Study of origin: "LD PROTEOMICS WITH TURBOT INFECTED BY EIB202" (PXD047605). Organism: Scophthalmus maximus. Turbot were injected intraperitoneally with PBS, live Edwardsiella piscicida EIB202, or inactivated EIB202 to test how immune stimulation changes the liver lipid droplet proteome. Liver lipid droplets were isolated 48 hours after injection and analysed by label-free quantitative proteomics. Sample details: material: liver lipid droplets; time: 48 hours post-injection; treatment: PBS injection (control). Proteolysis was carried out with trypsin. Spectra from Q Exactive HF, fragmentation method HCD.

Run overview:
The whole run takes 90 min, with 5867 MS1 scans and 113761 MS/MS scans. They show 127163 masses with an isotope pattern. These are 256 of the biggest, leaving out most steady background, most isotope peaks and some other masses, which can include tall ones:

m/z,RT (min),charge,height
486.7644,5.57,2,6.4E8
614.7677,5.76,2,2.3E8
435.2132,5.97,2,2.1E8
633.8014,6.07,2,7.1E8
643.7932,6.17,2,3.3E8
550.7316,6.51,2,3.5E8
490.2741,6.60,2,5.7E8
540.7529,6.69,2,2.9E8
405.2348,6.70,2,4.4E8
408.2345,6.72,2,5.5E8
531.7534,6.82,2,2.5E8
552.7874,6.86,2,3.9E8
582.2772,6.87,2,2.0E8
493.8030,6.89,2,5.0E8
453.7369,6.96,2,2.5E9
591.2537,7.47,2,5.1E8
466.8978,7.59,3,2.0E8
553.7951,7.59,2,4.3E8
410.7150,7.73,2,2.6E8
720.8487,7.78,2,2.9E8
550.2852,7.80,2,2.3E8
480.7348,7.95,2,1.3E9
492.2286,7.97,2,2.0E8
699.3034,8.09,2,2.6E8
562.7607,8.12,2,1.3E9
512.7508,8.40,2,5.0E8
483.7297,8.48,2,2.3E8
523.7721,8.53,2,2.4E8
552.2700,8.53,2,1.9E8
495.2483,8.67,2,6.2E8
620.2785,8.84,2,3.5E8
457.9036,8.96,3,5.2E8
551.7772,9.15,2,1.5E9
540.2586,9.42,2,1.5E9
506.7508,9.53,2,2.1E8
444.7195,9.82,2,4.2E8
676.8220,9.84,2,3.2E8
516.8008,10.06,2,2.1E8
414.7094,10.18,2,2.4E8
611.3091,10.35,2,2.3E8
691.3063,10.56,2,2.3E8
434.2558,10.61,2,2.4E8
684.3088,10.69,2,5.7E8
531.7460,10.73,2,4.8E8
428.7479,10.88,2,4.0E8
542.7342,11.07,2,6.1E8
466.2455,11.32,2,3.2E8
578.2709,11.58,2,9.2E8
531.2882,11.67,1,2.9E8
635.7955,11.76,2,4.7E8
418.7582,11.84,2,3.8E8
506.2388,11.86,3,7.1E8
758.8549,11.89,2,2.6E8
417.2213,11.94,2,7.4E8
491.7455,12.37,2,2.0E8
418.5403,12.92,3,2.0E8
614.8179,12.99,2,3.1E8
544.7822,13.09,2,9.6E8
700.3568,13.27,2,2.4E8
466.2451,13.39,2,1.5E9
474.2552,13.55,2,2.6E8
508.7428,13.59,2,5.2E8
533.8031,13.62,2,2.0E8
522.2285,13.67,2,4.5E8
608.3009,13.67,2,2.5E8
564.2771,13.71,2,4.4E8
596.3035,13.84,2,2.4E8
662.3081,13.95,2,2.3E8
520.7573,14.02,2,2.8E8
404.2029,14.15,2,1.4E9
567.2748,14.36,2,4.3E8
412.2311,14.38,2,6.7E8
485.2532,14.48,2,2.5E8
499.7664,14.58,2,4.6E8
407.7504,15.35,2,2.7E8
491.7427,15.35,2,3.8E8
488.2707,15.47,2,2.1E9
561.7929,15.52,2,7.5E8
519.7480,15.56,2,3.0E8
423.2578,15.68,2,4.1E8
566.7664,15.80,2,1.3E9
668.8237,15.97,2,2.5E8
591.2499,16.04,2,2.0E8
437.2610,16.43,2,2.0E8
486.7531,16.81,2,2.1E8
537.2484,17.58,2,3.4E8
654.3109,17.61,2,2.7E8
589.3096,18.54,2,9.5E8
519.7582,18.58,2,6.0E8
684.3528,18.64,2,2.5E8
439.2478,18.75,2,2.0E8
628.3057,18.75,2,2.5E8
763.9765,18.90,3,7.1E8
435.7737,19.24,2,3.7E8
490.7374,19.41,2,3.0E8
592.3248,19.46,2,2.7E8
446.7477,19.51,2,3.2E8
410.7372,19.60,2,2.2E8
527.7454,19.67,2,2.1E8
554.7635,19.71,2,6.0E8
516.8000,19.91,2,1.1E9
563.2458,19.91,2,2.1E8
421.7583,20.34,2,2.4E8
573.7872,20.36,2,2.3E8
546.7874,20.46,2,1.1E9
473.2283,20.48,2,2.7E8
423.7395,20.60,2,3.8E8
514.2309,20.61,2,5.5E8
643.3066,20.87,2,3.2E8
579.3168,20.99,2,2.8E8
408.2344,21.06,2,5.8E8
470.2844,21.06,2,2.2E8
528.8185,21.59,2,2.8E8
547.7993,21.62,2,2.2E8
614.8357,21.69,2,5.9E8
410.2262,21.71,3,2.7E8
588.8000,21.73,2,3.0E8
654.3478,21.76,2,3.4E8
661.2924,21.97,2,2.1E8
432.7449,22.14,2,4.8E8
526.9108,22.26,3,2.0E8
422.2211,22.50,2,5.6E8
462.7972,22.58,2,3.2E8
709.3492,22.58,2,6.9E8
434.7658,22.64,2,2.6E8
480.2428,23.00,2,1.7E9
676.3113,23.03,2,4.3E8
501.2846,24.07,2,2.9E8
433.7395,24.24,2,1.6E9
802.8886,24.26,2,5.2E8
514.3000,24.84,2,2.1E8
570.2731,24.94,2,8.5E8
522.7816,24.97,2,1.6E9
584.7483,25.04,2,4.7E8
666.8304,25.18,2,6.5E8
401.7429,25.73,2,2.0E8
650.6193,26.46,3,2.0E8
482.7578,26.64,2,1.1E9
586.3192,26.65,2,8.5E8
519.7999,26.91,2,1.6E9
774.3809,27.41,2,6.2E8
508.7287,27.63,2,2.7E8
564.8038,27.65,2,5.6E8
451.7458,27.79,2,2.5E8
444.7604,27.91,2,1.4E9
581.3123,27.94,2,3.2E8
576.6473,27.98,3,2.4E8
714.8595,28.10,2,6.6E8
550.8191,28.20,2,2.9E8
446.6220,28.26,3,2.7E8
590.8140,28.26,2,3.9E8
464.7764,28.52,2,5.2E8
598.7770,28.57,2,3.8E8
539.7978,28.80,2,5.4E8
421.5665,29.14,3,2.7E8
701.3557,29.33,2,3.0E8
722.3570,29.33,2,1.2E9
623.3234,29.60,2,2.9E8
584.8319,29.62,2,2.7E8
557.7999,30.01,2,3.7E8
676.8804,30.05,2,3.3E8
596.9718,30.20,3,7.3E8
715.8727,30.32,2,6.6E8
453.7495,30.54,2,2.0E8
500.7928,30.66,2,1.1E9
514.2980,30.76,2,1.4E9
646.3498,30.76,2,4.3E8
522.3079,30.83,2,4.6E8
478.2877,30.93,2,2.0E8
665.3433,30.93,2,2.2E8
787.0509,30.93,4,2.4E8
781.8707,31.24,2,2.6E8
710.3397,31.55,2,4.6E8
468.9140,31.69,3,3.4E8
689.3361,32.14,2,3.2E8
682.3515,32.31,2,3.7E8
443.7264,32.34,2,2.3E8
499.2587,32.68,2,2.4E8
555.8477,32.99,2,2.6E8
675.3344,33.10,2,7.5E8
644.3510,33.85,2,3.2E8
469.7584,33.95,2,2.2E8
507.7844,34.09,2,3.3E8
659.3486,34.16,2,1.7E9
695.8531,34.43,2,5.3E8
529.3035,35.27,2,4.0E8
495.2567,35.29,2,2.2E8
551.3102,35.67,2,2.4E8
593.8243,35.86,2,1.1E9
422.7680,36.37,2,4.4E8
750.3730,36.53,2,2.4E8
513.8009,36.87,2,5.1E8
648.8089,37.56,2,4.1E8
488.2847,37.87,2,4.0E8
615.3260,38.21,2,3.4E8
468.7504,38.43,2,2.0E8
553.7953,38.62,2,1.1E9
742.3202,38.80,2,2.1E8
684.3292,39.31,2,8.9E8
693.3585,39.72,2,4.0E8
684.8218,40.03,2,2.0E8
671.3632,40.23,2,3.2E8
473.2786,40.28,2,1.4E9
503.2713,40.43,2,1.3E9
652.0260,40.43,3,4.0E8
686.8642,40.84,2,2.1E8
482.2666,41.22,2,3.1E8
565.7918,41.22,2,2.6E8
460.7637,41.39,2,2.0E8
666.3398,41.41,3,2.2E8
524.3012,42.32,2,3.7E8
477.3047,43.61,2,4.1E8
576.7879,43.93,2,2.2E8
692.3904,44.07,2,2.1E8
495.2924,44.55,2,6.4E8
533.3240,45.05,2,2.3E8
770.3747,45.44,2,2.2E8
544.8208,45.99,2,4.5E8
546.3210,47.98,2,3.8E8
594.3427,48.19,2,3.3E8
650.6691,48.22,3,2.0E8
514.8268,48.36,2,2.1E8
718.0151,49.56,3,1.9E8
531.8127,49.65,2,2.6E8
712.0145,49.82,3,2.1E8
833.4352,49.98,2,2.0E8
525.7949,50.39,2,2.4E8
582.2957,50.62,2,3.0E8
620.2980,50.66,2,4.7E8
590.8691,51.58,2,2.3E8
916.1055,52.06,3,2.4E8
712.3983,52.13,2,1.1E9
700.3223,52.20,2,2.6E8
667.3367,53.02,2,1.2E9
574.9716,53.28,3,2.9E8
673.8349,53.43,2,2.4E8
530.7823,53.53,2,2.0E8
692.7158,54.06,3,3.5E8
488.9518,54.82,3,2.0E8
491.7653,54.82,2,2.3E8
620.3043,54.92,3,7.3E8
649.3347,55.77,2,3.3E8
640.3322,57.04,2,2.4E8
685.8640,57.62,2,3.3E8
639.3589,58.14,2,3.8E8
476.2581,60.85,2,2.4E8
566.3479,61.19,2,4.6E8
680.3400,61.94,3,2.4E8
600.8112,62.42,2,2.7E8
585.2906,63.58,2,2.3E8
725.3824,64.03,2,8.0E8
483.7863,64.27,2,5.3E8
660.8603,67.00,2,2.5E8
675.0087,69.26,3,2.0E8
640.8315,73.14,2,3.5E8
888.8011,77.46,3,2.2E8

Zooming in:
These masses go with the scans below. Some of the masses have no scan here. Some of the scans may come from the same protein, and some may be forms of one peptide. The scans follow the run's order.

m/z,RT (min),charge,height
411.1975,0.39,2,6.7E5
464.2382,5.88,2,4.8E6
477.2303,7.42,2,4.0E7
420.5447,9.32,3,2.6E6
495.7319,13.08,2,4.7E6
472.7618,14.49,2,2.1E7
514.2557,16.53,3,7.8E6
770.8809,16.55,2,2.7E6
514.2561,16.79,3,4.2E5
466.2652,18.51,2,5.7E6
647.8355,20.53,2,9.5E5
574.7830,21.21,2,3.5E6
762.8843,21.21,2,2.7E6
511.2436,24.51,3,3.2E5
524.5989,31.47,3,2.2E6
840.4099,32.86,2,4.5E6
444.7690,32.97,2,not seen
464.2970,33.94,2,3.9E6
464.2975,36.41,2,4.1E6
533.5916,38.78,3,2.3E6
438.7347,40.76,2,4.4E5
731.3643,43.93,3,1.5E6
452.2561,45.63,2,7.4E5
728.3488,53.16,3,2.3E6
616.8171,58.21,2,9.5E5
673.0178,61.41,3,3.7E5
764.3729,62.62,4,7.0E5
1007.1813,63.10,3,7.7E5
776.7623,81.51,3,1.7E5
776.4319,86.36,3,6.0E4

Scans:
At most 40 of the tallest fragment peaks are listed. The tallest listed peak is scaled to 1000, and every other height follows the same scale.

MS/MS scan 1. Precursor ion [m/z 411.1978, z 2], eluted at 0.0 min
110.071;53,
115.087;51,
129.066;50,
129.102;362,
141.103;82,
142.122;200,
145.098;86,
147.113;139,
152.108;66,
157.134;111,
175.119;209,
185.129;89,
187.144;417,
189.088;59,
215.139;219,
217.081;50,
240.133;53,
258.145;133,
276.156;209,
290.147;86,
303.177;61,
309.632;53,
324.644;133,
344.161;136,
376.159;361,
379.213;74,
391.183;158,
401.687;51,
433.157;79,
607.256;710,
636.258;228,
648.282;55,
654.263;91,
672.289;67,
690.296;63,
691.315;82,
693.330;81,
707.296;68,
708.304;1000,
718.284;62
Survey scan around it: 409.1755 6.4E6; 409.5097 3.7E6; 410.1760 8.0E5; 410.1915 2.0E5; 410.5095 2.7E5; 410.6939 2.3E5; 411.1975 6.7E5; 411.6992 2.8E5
Proposed peptide: ITSEDEK
Certainty: 99%
Fragment ions: 129.10 y1-H2O, 147.11 y1, 187.14 a2, 189.09 int. TS, 215.14 b2, 217.08 int. SE, 258.15 y2-H2O, 276.16 y2, 391.18 y3, 433.16 int. TSED, 607.26 y5, 690.30 y6-H2O, 708.30 y6

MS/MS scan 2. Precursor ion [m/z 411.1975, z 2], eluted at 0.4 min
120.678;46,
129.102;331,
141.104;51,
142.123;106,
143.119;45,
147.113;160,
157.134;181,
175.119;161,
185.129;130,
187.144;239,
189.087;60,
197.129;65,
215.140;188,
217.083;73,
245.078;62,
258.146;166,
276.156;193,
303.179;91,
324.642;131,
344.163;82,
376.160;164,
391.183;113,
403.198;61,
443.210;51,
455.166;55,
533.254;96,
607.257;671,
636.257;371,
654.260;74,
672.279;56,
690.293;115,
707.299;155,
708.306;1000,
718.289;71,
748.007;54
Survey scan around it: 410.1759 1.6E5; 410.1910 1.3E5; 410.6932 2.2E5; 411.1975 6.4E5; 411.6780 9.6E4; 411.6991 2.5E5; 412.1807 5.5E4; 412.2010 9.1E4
Same precursor as scan 1 and at about the same time. The peaks in common include scan 1's b2, y1, y2, y3, y5 and y6.
Proposed peptide: ITSEDEK
Certainty: 98%
Fragment ions: 129.10 y1-H2O, 147.11 y1, 187.14 a2, 189.09 int. TS, 197.13 b2-H2O, 215.14 b2, 217.08 int. SE, 245.08 int. ED, 258.15 y2-H2O, 276.16 y2, 391.18 y3, 607.26 y5, 690.29 y6-H2O, 708.31 y6

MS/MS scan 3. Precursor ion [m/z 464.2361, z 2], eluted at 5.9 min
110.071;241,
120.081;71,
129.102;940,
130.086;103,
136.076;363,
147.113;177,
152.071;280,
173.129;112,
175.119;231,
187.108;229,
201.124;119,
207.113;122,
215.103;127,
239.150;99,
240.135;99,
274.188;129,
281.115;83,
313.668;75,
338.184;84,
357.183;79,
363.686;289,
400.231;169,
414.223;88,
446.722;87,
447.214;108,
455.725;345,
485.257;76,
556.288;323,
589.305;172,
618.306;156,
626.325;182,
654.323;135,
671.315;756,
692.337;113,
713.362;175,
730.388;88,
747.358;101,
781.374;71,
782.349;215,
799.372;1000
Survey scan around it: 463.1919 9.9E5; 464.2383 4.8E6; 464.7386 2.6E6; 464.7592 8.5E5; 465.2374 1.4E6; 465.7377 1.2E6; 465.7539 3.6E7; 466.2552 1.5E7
Proposed peptide: KQDAFYR
Certainty: 99%
Fragment ions: 120.08 immonium F, 136.08 immonium Y, 175.12 y1, 239.15 b2-H2O, 240.14 b2-NH3, 338.18 y2, 455.73 p-NH3++, 556.29 y4, 671.32 y5, 782.35 y6-NH3, 799.37 y6

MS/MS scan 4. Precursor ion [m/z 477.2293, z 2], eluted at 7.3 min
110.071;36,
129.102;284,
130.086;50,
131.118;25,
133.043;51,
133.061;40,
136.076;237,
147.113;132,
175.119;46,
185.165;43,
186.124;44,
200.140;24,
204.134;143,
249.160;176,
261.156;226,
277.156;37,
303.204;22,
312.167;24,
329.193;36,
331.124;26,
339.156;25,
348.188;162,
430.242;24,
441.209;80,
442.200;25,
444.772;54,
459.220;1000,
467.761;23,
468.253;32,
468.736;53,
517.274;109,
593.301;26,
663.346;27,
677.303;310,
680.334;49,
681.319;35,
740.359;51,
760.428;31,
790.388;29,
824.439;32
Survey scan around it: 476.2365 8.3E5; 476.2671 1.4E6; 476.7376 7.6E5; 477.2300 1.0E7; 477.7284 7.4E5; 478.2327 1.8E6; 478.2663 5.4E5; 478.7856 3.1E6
Proposed peptide: YLC(+57.02)STPGR
Certainty: 99%
Fragment ions: 133.04 immonium C(cam), 136.08 immonium Y, 175.12 y1, 249.16 a2, 277.16 b2, 312.17 y3-NH3, 329.19 y3, 339.16 y6++, 430.24 y4, 517.27 y5, 677.30 y6, 790.39 y7

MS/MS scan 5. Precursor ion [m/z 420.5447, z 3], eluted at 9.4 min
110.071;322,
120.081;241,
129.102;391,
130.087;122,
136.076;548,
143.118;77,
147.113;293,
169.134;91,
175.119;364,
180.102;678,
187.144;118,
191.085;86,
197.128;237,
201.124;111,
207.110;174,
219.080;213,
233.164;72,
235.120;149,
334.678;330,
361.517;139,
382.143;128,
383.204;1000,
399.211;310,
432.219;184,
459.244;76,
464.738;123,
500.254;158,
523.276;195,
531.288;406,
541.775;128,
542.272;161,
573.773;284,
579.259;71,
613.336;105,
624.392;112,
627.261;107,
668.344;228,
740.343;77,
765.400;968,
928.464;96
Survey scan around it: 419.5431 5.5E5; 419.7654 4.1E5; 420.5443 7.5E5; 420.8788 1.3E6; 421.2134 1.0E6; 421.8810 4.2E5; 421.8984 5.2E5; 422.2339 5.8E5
Proposed peptide: (+57.02)-AAAHSPHVQER
Certainty: 55%
Close rivals: AAAH(+57.02)SPHVQER, probability 15%; something unlisted, probability 30%
The doubt is over which residue is modified.
Fragment ions (top candidate): 110.07 immonium H, 175.12 y1, 334.68 y5++, 383.20 y6++, 432.22 y3, 531.29 y4, 668.34 y5, 765.40 y6

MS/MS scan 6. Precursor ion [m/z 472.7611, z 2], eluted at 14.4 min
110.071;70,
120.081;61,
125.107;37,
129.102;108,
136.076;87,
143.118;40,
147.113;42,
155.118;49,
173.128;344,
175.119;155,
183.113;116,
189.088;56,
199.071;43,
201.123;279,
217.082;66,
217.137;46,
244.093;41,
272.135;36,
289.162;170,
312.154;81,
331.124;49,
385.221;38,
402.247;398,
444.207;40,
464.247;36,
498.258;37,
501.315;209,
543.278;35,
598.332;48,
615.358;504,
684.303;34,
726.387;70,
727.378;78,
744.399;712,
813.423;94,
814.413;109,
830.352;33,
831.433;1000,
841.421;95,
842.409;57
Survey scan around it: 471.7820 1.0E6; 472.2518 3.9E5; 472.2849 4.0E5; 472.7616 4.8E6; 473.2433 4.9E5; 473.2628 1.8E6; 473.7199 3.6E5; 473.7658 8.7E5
Proposed peptide: LSENVLNR
Certainty: 99%
Fragment ions: 173.13 a2, 175.12 y1, 183.11 b2-H2O, 189.09 int. SE-CO, 199.07 int. SE-H2O, 201.12 b2, 217.08 int. SE, 244.09 int. EN, 272.14 y2-NH3, 289.16 y2, 312.15 b3-H2O, 331.12 int. SEN, 385.22 y3-NH3, 402.25 y3, 444.21 b4, 464.25 p-NH3++, 501.32 y4, 543.28 b5, 598.33 y5-NH3, 615.36 y5, 726.39 y6-H2O, 727.38 y6-NH3, 744.40 y6, 813.42 y7-H2O, 814.41 y7-NH3, 831.43 y7

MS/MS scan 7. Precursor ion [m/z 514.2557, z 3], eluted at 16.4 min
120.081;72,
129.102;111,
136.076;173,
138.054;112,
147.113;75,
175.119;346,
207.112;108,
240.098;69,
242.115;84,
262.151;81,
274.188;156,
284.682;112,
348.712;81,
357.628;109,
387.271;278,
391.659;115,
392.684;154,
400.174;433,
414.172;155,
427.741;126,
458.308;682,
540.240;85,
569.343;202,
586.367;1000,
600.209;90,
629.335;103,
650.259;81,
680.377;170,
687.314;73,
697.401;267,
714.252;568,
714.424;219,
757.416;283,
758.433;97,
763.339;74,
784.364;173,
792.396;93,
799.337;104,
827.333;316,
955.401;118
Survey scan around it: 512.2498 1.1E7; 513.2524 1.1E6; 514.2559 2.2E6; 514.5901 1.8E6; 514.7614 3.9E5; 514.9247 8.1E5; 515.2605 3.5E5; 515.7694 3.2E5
Proposed peptide: AM(+15.99)DHENLQQALVR
Certainty: 99%
Fragment ions: 175.12 y1, 274.19 y2, 357.63 b6++, 387.27 y3, 414.17 b7++, 458.31 y4, 569.34 y5-NH3, 586.37 y5, 600.21 b5, 697.40 y6-NH3, 714.25 b6, 714.42 y6, 763.34 b7-CH4SO, 799.34 a7, 827.33 b7, 955.40 b8

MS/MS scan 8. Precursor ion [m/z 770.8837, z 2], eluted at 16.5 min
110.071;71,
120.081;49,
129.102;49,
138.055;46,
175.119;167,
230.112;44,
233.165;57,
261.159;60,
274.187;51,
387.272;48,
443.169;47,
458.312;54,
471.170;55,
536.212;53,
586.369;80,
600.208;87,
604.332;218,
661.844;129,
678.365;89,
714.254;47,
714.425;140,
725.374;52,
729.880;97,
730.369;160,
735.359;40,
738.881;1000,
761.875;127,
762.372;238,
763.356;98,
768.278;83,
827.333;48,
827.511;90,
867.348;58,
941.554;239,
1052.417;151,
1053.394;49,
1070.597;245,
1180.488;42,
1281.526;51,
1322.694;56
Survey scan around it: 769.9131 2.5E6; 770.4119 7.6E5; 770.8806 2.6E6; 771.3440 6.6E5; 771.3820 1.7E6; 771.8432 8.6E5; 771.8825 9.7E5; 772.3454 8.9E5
The same neutral mass as scan 7, in a different charge state and at about the same time. The peaks in common include that scan's b6, b7, y1, y2, y3, y4, y5 and y6.
Proposed peptide: AM(+15.99)DHENLQQALVR
Certainty: 99%
Fragment ions: 110.07 immonium H, 175.12 y1, 274.19 y2, 387.27 y3, 443.17 a4, 458.31 y4, 471.17 b4, 536.21 b5-CH4SO, 586.37 y5, 600.21 b5, 604.33 y10++, 661.84 y11++, 714.25 b6, 714.43 y6, 735.36 y12++, 738.88 p-CH4SO++, 761.88 p-H2O++, 762.37 p-NH3++, 827.33 b7, 827.51 y7, 941.55 y8, 1070.60 y9, 1322.69 y11

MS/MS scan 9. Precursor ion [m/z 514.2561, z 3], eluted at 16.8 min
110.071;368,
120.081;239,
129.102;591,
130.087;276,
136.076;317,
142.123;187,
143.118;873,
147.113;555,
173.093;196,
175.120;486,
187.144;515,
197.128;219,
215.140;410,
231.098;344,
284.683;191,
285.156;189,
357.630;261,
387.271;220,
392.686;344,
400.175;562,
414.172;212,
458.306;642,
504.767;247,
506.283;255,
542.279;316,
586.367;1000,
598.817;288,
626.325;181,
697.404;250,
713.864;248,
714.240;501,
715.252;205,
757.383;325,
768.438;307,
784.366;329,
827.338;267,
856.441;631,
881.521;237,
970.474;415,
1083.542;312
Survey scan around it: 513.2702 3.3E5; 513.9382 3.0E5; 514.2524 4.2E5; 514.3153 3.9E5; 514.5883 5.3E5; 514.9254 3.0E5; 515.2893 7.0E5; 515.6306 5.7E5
Same precursor as scan 7 and at about the same time. Shared peaks include that scan's b6++, b7, b7++, y1, y3, y4 and y5.
Proposed peptide: AM(+15.99)DHENLQQALVR
Certainty: 99%
Fragment ions: 110.07 immonium H, 175.12 y1, 357.63 b6++, 387.27 y3, 414.17 b7++, 458.31 y4, 586.37 y5, 697.40 y6-NH3, 827.34 b7

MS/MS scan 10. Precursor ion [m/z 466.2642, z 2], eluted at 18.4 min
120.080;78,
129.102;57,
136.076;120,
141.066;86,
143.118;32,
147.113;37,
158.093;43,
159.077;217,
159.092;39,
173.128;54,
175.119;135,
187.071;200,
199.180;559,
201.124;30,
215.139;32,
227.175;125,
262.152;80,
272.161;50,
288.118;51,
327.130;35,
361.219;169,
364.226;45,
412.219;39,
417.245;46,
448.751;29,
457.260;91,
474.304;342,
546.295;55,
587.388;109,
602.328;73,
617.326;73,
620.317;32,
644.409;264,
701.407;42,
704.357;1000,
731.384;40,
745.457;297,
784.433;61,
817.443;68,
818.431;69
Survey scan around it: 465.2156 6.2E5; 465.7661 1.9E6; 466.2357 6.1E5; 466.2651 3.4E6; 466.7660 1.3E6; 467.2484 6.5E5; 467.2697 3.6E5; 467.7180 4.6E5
Proposed peptide: GETGLLVSR
Certainty: 99%
Fragment ions: 158.09 y1-NH3, 159.08 a2, 175.12 y1, 187.07 b2, 199.18 int. LL-CO, 227.18 int. LL, 262.15 y2, 272.16 int. TGL, 288.12 b3, 327.13 b4-H2O, 361.22 y3, 364.23 y7-H2O++, 457.26 p-H2O++, 474.30 y4, 587.39 y5, 644.41 y6, 745.46 y7

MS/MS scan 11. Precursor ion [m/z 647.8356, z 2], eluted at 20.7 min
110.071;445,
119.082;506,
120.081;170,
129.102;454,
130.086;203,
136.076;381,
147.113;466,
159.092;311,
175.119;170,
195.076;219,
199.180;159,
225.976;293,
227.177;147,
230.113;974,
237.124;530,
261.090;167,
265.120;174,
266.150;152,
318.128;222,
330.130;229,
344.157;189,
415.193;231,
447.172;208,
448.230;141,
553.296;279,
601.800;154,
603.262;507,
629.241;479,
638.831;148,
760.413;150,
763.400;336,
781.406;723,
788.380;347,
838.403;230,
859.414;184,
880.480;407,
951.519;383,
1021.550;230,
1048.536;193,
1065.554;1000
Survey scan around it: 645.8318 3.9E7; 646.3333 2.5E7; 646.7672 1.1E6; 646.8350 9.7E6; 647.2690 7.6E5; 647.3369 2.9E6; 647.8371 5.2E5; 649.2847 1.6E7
Proposed peptide: TQNAVEVTGTFK
Certainty: 99%
Fragment ions: 120.08 immonium F, 129.10 y1-H2O, 130.09 y1-NH3, 147.11 y1, 230.11 b2, 344.16 b3, 415.19 b4, 553.30 y5, 638.83 p-H2O++, 763.40 y7-H2O, 781.41 y7, 880.48 y8, 951.52 y9, 1048.54 y10-NH3, 1065.55 y10

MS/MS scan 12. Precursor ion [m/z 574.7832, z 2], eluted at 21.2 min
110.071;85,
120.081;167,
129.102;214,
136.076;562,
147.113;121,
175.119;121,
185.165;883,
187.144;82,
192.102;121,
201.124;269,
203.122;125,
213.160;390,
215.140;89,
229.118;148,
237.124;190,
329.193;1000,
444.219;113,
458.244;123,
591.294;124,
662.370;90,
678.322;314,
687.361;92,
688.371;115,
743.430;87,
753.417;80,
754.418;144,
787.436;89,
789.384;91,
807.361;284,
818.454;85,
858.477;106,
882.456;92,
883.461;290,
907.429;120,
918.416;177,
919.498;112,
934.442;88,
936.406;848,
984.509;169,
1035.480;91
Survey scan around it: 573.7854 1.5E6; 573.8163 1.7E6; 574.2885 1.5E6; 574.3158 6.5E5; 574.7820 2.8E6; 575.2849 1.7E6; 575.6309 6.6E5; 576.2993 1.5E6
Proposed peptide: LVEESFDPGR
Certainty: 99%
Fragment ions: 120.08 immonium F, 175.12 y1, 185.17 a2, 201.12 int. VE-CO, 213.16 b2, 229.12 int. VE, 329.19 y3, 444.22 y4, 591.29 y5, 678.32 y6, 807.36 y7, 936.41 y8, 1035.48 y9

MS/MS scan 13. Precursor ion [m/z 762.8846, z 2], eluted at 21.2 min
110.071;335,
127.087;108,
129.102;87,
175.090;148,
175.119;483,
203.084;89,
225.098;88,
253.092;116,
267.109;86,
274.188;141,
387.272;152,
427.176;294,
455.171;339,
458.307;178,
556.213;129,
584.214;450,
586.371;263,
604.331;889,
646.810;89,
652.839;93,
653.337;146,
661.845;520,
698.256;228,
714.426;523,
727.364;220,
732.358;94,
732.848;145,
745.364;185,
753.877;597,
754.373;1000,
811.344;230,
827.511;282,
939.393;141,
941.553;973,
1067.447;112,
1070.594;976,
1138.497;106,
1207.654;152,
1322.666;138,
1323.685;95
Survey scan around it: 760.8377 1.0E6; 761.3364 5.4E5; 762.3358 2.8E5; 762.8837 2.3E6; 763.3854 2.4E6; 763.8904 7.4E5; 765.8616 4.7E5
Relative to scan 7, the neutral mass is about 15.99 Da lighter. Recurring here: scan 7's y1, y2, y3, y4, y5 and y6. Shifted by that mass: that scan's b5 to 584.21, b6 to 698.26, b7 to 811.34, b8 to 939.39.
Proposed peptide: AMDHENLQQALVR
Certainty: 99%
Fragment ions: 110.07 immonium H, 175.09 a2, 175.12 y1, 203.08 b2, 225.10 int. DH-CO, 253.09 int. DH, 267.11 int. HE, 274.19 y2, 387.27 y3, 427.18 a4, 455.17 b4, 458.31 y4, 584.21 b5, 586.37 y5, 604.33 y10++, 652.84 y11-H2O++, 653.34 y11-NH3++, 661.85 y11++, 698.26 b6, 714.43 y6, 727.36 y12++, 753.88 p-H2O++, 754.37 p-NH3++, 811.34 b7, 827.51 y7, 939.39 b8, 941.55 y8, 1067.45 b9, 1070.59 y9, 1138.50 b10, 1207.65 y10

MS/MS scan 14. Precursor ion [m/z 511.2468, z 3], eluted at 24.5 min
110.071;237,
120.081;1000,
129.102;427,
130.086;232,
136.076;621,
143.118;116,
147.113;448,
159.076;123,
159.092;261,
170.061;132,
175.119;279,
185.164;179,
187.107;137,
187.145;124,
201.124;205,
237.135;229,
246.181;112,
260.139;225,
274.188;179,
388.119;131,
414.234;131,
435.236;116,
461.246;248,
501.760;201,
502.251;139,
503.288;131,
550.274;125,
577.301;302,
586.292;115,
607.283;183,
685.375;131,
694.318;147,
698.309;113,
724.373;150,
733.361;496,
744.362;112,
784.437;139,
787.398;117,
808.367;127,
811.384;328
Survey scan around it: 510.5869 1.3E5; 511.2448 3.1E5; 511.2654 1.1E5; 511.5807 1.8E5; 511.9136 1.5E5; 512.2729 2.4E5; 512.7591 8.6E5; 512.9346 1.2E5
Proposed peptide: KGDLYFNSGDLM(+15.99)R
Certainty: 99%
Fragment ions: 120.08 immonium F, 136.08 immonium Y, 175.12 y1, 414.23 b4, 435.24 y3, 550.27 y4, 577.30 b5, 607.28 y5, 694.32 y6, 724.37 b6, 744.36 y7-CH4SO, 808.37 y7

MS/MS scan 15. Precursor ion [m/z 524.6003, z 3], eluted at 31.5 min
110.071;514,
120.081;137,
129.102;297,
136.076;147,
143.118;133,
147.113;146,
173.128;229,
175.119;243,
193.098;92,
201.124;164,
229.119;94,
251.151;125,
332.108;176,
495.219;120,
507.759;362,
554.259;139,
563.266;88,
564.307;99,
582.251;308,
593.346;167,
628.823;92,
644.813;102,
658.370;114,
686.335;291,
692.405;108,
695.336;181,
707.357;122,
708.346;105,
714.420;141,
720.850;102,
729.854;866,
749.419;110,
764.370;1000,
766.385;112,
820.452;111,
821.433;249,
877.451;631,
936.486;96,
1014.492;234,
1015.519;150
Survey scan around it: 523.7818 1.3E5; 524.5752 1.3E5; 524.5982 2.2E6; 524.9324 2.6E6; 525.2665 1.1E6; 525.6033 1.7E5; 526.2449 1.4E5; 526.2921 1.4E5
Proposed peptide: ISDELHIGFQQER
Certainty: 99%
Fragment ions: 110.07 immonium H, 120.08 immonium F, 173.13 a2, 175.12 y1, 201.12 b2, 251.15 int. LH, 332.11 int. SDE, 495.22 int. DELH, 507.76 y8++, 564.31 y9++, 628.82 y10++, 686.34 y11++, 695.34 b6, 707.36 y5, 720.85 y12-H2O++, 729.85 y12++, 764.37 y6, 877.45 y7

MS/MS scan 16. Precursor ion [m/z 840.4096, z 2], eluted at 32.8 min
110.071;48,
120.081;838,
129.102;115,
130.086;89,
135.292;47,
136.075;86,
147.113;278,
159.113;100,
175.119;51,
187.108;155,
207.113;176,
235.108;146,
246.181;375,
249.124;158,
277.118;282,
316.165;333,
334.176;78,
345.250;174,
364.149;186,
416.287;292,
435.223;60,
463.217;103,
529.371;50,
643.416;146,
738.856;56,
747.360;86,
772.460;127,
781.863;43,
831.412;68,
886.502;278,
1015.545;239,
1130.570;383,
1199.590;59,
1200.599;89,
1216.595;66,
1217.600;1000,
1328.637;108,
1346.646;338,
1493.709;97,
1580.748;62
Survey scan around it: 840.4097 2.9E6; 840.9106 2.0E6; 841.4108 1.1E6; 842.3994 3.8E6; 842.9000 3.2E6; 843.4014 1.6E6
Proposed peptide: VSFESDENENIAVVK
Certainty: 99%
Fragment ions: 120.08 immonium F, 129.10 y1-H2O, 130.09 y1-NH3, 147.11 y1, 159.11 a2, 187.11 b2, 207.11 int. SF-CO, 235.11 int. SF, 246.18 y2, 249.12 int. FE-CO, 277.12 int. FE, 316.17 b3-H2O, 334.18 b3, 345.25 y3, 364.15 int. SFE, 416.29 y4, 435.22 a4, 463.22 b4, 529.37 y5, 643.42 y6, 747.36 y13++, 772.46 y7, 781.86 y14-H2O++, 831.41 p-H2O++, 886.50 y8, 1015.55 y9, 1130.57 y10, 1199.59 y11-H2O, 1217.60 y11, 1328.64 y12-H2O, 1346.65 y12, 1493.71 y13, 1580.75 y14

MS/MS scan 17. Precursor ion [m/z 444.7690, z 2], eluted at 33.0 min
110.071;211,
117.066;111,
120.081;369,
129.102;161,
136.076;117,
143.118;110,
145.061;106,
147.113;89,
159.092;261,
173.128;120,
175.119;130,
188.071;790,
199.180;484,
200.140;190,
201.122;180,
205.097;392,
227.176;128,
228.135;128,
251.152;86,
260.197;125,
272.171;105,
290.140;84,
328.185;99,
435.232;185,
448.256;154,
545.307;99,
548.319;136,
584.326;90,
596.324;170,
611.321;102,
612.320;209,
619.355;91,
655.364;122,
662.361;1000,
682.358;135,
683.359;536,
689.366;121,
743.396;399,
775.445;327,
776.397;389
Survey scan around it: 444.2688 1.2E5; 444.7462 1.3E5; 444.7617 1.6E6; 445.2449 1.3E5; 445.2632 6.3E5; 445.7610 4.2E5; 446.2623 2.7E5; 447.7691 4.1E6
Proposed peptide: ILNLYPR
Certainty: 99%
Fragment ions: 136.08 immonium Y, 175.12 y1, 199.18 a2, 227.18 b2, 272.17 y2, 435.23 y3, 548.32 y4, 662.36 y5, 775.45 y6

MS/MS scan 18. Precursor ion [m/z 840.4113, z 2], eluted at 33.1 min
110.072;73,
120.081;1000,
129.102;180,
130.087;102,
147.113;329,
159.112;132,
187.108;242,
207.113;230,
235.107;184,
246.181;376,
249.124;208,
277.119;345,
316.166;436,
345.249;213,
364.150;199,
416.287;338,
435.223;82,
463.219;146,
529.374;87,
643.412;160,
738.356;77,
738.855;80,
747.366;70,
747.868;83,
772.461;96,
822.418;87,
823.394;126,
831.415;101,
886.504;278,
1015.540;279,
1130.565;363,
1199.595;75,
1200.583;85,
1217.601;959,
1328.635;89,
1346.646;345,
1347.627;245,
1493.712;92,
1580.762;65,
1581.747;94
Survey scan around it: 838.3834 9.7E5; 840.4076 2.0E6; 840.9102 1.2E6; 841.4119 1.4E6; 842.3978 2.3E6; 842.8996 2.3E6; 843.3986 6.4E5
Same precursor as scan 16 and at about the same time. The peaks in common include scan 16's y8, y9, y10, y11, y12, y13, y13++ and y14.
Proposed peptide: VSFESDENENIAVVK
Certainty: 99%
Fragment ions: 120.08 immonium F, 129.10 y1-H2O, 130.09 y1-NH3, 147.11 y1, 159.11 a2, 187.11 b2, 207.11 int. SF-CO, 235.11 int. SF, 246.18 y2, 249.12 int. FE-CO, 277.12 int. FE, 316.17 b3-H2O, 345.25 y3, 364.15 int. SFE, 416.29 y4, 435.22 a4, 463.22 b4, 529.37 y5, 643.41 y6, 738.36 y13-H2O++, 738.86 y13-NH3++, 747.37 y13++, 747.87 y13++ 13C, 772.46 y7, 831.42 p-H2O++, 886.50 y8, 1015.54 y9, 1130.57 y10, 1199.60 y11-H2O, 1200.58 y11-NH3, 1217.60 y11, 1328.64 y12-H2O, 1346.65 y12, 1493.71 y13, 1580.76 y14

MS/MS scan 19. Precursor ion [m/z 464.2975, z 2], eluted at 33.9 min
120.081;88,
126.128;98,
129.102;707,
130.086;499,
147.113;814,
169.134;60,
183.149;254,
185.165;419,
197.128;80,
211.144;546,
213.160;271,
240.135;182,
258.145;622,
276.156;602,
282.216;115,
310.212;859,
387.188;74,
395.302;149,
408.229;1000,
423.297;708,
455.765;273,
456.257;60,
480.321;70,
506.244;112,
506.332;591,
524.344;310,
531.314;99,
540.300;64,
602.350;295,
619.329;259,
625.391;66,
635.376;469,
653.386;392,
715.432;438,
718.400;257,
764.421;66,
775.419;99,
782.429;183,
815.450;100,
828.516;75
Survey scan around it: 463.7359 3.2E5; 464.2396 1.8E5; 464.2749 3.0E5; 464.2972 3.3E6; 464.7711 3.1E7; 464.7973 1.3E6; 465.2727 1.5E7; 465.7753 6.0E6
Proposed peptide: VLIAAAELK
Certainty: 90%
Fragment ions: 129.10 y1-H2O, 130.09 y1-NH3, 147.11 y1, 185.17 a2, 213.16 b2, 531.31 y5, 602.35 y6, 715.43 y7, 828.52 y8

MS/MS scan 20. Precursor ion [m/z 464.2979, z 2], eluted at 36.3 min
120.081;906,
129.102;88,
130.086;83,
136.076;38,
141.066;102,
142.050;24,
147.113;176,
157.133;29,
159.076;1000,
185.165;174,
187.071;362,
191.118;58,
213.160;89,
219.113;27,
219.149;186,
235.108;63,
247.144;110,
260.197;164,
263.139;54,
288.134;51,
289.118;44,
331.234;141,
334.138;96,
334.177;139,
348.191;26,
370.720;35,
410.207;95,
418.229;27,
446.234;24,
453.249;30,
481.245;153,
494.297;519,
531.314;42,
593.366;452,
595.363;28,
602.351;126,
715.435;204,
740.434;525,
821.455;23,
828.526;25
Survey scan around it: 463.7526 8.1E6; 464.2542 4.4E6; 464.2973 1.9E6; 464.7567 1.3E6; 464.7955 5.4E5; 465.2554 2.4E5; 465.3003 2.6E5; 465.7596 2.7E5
The same precursor as scan 19, but 2 min later. Shared peaks include that scan's b2, y1, y5, y6, y7 and y8.
Proposed peptide: VLIAAAELK
Certainty: 95%
Fragment ions: 129.10 y1-H2O, 130.09 y1-NH3, 147.11 y1, 185.17 a2, 213.16 b2, 260.20 y2, 531.31 y5, 602.35 y6, 715.44 y7, 828.53 y8
Probably mixed in: DAFVYAIK, charge 2, m/z 463.75; its peaks: 187.07 b2, 331.23 y3, 334.14 b3, 494.30 y4, 593.37 y5, 740.43 y6

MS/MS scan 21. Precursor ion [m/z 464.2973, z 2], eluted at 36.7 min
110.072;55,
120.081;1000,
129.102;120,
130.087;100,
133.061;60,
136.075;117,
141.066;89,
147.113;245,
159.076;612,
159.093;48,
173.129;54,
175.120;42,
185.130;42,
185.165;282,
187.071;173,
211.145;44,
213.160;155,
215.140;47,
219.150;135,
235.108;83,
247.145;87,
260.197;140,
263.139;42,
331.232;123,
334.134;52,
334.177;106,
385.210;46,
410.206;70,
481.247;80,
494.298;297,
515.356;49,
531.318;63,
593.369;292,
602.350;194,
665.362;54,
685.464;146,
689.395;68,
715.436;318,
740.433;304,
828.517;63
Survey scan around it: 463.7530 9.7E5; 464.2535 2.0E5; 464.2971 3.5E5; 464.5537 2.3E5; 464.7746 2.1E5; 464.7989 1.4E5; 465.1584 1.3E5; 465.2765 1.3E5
The same precursor as scan 19, but 3 min later. The peaks in common include scan 19's b2, y1, y5, y6, y7 and y8.
Proposed peptide: VLIAAAELK
Certainty: 95%
Fragment ions: 129.10 y1-H2O, 130.09 y1-NH3, 147.11 y1, 185.17 a2, 213.16 b2, 260.20 y2, 385.21 int. AAEL, 531.32 y5, 602.35 y6, 715.44 y7, 828.52 y8
Probably mixed in: DAFVYAIK, charge 2, m/z 463.75; its peaks: 187.07 b2, 331.23 y3, 494.30 y4, 593.37 y5, 740.43 y6

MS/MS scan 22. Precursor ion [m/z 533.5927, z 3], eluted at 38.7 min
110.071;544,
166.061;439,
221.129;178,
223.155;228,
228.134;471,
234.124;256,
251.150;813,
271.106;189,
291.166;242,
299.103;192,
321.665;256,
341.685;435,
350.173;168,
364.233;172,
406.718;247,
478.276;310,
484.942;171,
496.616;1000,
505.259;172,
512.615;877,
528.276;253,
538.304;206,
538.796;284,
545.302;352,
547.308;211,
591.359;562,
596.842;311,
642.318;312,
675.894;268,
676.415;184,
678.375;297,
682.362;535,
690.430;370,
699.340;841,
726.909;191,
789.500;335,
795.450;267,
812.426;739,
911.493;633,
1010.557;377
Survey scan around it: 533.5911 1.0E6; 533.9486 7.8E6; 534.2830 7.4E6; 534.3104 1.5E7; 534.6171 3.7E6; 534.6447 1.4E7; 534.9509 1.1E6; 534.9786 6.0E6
Proposed peptide: TFVVFDGESHSFAR
Certainty: 50%
Close rivals: something unlisted, probability 50%
Fragment ions: 110.07 immonium H, 221.13 a2

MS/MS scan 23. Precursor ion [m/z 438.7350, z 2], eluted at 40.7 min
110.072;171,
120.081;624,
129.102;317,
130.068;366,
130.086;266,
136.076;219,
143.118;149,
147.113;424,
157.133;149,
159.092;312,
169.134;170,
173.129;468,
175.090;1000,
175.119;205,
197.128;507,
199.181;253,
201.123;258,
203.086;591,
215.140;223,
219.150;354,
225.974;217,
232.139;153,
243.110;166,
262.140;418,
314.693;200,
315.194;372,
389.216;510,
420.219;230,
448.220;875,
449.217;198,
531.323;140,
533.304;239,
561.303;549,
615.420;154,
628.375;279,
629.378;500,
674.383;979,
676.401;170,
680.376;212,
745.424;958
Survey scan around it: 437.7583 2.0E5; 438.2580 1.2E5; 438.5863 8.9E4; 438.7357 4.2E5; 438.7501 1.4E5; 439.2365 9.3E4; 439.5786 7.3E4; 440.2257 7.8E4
Proposed peptide: MALIWDK
Certainty: 99%
Fragment ions: 129.10 y1-H2O, 130.09 y1-NH3, 147.11 y1, 159.09 immonium W, 175.09 a2, 203.09 b2, 262.14 y2, 448.22 y3, 561.30 y4, 674.38 y5, 745.42 y6

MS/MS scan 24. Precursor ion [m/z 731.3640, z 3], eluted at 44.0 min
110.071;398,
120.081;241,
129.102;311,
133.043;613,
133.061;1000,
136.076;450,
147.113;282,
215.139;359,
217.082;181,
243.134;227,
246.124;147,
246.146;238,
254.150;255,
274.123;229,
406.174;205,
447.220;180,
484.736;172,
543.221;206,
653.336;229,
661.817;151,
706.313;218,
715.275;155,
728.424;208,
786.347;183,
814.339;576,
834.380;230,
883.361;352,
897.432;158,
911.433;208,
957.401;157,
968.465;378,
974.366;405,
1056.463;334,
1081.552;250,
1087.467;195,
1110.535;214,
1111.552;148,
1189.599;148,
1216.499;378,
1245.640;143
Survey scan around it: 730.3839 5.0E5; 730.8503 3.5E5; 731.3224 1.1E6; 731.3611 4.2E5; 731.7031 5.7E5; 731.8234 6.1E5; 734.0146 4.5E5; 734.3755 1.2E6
Proposed peptide: TLHC(+57.02)SNIAALYLQC(+57.02)VN(+0.98)NAK via the M+1 peak
Certainty: 25%
Close rivals: TLHC(+57.02)SNIAALYLQC(+57.02)VNN(+0.98)AK via the M+1 peak, probability 25%; something unlisted, probability 50%
Fragment ions (top candidate): 110.07 immonium H, 129.10 y1-H2O, 133.04 immonium C(cam), 136.08 immonium Y, 147.11 y1, 215.14 b2, 447.22 y4, 484.74 b9++, 706.31 y6, 834.38 y7, 897.43 b8, 911.43 y16-H2O++, 968.47 b9, 1081.55 b10, 1110.54 y9

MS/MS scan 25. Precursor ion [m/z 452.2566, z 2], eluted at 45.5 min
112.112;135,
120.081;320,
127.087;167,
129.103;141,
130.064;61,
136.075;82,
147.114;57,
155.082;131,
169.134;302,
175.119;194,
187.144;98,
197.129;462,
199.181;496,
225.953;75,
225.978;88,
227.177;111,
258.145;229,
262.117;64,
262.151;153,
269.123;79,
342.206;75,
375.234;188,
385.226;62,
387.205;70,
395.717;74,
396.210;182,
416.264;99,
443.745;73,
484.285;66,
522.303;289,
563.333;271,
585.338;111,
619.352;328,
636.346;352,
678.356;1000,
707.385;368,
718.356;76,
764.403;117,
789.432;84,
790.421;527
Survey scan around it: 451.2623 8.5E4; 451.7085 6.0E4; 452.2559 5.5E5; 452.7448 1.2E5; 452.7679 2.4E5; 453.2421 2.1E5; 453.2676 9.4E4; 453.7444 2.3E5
Proposed peptide: not identified

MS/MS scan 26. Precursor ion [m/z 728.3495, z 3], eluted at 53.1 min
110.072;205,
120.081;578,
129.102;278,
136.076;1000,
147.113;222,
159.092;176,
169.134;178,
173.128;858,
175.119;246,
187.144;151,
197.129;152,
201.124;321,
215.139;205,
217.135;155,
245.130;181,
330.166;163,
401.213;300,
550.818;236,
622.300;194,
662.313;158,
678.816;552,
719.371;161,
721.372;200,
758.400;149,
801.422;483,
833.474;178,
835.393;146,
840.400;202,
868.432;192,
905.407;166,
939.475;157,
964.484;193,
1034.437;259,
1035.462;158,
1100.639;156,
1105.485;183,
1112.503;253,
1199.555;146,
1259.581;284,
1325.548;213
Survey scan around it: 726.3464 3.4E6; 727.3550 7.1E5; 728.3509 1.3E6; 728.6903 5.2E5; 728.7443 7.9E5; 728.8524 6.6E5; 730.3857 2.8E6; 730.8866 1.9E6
Proposed peptide: ITDIAPFVGYAENEEQTER via the M+1 peak
Certainty: 99%
Fragment ions: 120.08 immonium F, 136.08 immonium Y, 175.12 y1, 187.14 a2, 197.13 b2-H2O, 215.14 b2, 330.17 b3, 662.31 y5, 758.40 b7, 905.41 y7, 1034.44 y8, 1105.49 y9, 1325.55 y11

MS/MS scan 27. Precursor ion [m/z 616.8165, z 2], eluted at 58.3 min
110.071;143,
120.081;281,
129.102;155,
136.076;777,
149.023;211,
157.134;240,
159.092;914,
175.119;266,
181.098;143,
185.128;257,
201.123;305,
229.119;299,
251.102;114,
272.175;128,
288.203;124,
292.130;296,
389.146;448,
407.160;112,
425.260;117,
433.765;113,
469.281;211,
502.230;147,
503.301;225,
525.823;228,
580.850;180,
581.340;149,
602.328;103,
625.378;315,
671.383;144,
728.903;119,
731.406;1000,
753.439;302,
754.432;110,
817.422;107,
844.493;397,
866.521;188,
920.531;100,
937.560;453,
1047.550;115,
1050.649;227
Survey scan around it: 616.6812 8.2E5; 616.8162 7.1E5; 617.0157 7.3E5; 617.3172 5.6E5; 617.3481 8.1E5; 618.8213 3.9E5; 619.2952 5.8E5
Proposed peptide: SDWLLDSALGR
Certainty: 90%
Fragment ions: 159.09 immonium W, 175.12 y1, 389.15 b3, 502.23 b4, 731.41 y7, 844.49 y8

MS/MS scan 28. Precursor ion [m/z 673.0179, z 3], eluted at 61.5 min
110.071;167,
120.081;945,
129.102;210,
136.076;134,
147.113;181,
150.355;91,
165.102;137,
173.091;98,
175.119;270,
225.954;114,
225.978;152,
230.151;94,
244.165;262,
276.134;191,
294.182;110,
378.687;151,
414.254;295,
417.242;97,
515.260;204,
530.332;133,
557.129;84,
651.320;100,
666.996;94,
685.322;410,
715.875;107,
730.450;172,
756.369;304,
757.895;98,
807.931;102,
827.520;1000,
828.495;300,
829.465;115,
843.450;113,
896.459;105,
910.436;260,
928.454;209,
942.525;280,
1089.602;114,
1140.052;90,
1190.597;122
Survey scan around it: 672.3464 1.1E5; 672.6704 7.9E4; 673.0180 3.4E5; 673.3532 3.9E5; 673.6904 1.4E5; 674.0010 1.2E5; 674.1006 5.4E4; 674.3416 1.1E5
Proposed peptide: RNEGIDAATFDPSLLLER
Certainty: 99%
Fragment ions: 120.08 immonium F, 175.12 y1, 378.69 b7++, 414.25 y7++, 417.24 y3, 530.33 y4, 685.32 b6, 715.88 y13-NH3++, 730.45 y6, 756.37 b7, 910.44 b9-H2O, 928.45 b9, 942.53 y8, 1089.60 y9

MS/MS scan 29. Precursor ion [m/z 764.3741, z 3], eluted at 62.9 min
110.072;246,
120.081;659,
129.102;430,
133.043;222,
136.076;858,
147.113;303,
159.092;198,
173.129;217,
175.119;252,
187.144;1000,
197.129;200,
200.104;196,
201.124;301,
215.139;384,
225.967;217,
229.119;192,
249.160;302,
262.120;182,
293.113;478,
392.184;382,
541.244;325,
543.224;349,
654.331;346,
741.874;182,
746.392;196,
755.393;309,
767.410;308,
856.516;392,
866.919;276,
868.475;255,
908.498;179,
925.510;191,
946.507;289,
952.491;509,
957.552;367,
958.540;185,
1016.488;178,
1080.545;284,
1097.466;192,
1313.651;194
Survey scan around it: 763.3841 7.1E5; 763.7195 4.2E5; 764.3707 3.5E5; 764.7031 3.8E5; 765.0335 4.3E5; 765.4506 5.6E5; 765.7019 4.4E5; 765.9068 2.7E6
Proposed peptide: YEVYPVC(+57.02)ADIQGQILAC(+57.02)YK via the M+1 peak
Certainty: 90%
Fragment ions: 129.10 y1-H2O, 133.04 immonium C(cam), 136.08 immonium Y, 147.11 y1, 293.11 b2, 392.18 b3, 541.24 y4, 543.22 int. PVC(+57.02)AD, 654.33 y5, 767.41 y6, 952.49 y8, 1080.55 y9, 1097.47 b9

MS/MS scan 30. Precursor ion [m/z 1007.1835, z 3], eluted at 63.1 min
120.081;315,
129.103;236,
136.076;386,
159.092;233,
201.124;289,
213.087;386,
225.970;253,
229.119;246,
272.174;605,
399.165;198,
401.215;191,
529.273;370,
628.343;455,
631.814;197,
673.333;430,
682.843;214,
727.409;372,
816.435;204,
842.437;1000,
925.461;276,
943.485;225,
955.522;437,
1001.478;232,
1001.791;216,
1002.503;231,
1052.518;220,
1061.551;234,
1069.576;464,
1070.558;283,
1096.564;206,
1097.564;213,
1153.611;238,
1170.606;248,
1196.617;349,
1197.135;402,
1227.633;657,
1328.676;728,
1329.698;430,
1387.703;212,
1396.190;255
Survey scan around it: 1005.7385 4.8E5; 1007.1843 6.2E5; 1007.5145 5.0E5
Proposed peptide: IDPDWSIASGHTPLTVTGTNLDVVQEPR via the M+1 peak
Certainty: 99%
Fragment ions: 159.09 immonium W, 201.12 a2, 213.09 int. DP, 229.12 b2, 272.17 y2, 399.17 int. PDW, 401.22 y3, 529.27 y4, 628.34 y5, 727.41 y6, 842.44 y7, 955.52 y8, 1069.58 y9, 1096.56 y21++, 1170.61 y10, 1196.62 y23++, 1227.63 y11, 1328.68 y12

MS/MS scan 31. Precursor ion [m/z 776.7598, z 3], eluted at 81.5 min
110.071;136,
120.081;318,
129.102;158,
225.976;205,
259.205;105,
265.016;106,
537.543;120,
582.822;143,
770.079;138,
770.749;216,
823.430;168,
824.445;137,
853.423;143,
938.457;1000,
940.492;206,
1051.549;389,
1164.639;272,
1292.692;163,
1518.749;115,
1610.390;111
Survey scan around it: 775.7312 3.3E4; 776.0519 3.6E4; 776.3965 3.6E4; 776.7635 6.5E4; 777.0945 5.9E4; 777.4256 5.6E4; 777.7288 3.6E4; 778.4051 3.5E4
Proposed peptide: PKPDLLC(+57.02)LVQLLN(+0.98)GTIETFR
Certainty: 90%
Fragment ions: 120.08 immonium F, 582.82 b10++, 770.75 p-H2O+++, 823.43 y7, 824.45 b7, 938.46 y8, 1051.55 y9, 1164.64 b10, 1292.69 y11

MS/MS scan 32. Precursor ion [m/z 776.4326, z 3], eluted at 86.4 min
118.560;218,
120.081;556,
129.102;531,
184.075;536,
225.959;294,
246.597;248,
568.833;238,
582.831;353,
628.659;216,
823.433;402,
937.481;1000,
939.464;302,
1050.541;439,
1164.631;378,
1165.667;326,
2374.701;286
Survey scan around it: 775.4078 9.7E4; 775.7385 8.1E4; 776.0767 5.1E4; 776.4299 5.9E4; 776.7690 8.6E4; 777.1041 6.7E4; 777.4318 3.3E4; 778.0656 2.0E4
Relative to scan 31, the neutral mass is about 0.98 Da lighter. The peaks in common include scan 31's b10, b10++ and y7. Shifted by that mass: scan 31's y8 to 937.48.
Proposed peptide: PKPDLLC(+57.02)LVQLLNGTIETFR
Certainty: 60%
Close rivals: something unlisted, probability 40%
Fragment ions: 120.08 immonium F, 582.83 b10++, 823.43 y7, 937.48 y8, 1050.54 y9, 1164.63 b10

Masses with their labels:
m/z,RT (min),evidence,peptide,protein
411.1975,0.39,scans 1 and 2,ITSEDEK,Sema domain-containing protein (A0A6A4SF00)
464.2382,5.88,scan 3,KQDAFYR,Sema domain-containing protein (A0A6A4SF00)
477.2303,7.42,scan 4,YLC(+57.02)STPGR,long-chain-fatty-acid--CoA ligase (A0A2U9BBS9)
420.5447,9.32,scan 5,(+57.02)-AAAHSPHVQER (uncertain),"Putative SAYSvFN domain-containing protein 1-like (A0A2U9CUC1), if the peptide is right"
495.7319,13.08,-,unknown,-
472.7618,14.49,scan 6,LSENVLNR,Sema domain-containing protein (A0A6A4SF00)
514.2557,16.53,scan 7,AM(+15.99)DHENLQQALVR,Sema domain-containing protein (A0A6A4SF00)
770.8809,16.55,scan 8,AM(+15.99)DHENLQQALVR,Sema domain-containing protein (A0A6A4SF00)
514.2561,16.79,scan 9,AM(+15.99)DHENLQQALVR,Sema domain-containing protein (A0A6A4SF00)
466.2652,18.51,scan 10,GETGLLVSR,long-chain-fatty-acid--CoA ligase (A0A2U9BBS9)
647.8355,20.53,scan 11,TQNAVEVTGTFK,long-chain-fatty-acid--CoA ligase (A0A2U9BBS9)
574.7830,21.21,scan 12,LVEESFDPGR,long-chain-fatty-acid--CoA ligase (A0A2U9BBS9)
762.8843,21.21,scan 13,AMDHENLQQALVR,Sema domain-containing protein (A0A6A4SF00)
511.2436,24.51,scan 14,KGDLYFNSGDLM(+15.99)R,long-chain-fatty-acid--CoA ligase (A0A2U9BBS9)
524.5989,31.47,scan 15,ISDELHIGFQQER,Sema domain-containing protein (A0A6A4SF00)
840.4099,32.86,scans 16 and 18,VSFESDENENIAVVK,Sema domain-containing protein (A0A6A4SF00)
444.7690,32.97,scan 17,ILNLYPR,Janus kinase and microtubule-interacting protein C-terminal domain-containing protein (A0A6A4T5J3)
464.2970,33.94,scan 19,VLIAAAELK,long-chain-fatty-acid--CoA ligase (A0A2U9BBS9)
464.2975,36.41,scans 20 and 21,VLIAAAELK,long-chain-fatty-acid--CoA ligase (A0A2U9BBS9)
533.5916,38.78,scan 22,TFVVFDGESHSFAR (only a guess),"long-chain-fatty-acid--CoA ligase (A0A2U9BBS9), if the peptide is right"
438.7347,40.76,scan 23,MALIWDK,Janus kinase and microtubule-interacting protein C-terminal domain-containing protein (A0A6A4T5J3)
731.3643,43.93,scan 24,TLHC(+57.02)SNIAALYLQC(+57.02)VN(+0.98)NAK via the M+1 peak (only a guess),"Sema domain-containing protein (A0A6A4SF00), if the peptide is right"
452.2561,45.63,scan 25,unknown,-
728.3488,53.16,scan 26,ITDIAPFVGYAENEEQTER via the M+1 peak,long-chain-fatty-acid--CoA ligase (A0A2U9BBS9)
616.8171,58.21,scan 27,SDWLLDSALGR,Putative SAYSvFN domain-containing protein 1-like (A0A2U9CUC1)
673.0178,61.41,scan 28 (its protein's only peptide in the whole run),RNEGIDAATFDPSLLLER,RARS2 (rests on one peptide)
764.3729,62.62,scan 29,YEVYPVC(+57.02)ADIQGQILAC(+57.02)YK via the M+1 peak,Sema domain-containing protein (A0A6A4SF00)
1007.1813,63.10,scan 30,IDPDWSIASGHTPLTVTGTNLDVVQEPR via the M+1 peak,a variant or close relative of Sema domain-containing protein (A0A6A4SF00)
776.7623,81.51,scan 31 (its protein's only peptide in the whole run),PKPDLLC(+57.02)LVQLLN(+0.98)GTIETFR,ptpn3 (rests on one peptide)
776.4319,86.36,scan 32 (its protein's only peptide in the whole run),PKPDLLC(+57.02)LVQLLNGTIETFR (uncertain),"ptpn3, if the peptide is right (rests on one peptide)"

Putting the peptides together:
- Scans 1, 2, 3, 6, 7, 8, 9, 13, 15, 16, 18, 29 and 30: 8 peptides of Sema domain-containing protein (F2P81_018836, A0A6A4SF00) or of its close relatives. Scan 24 may belong here too.
- Scans 4, 10, 11, 12, 14, 19, 20, 21 and 26: 7 peptides of long-chain-fatty-acid--CoA ligase (SMAX5B_012569, A0A2U9BBS9). These scans cover residues 156-164, 320-327, 422-449, 458-470, 563-574 and 580-589 of its 622 residues. Scan 22 may belong here too.
- Scans 17 and 23: 2 peptides of Janus kinase and microtubule-interacting protein C-terminal domain-containing protein (F2P81_008948, A0A6A4T5J3). These scans cover residues 1191-1197 and 1220-1226 of its 1398 residues.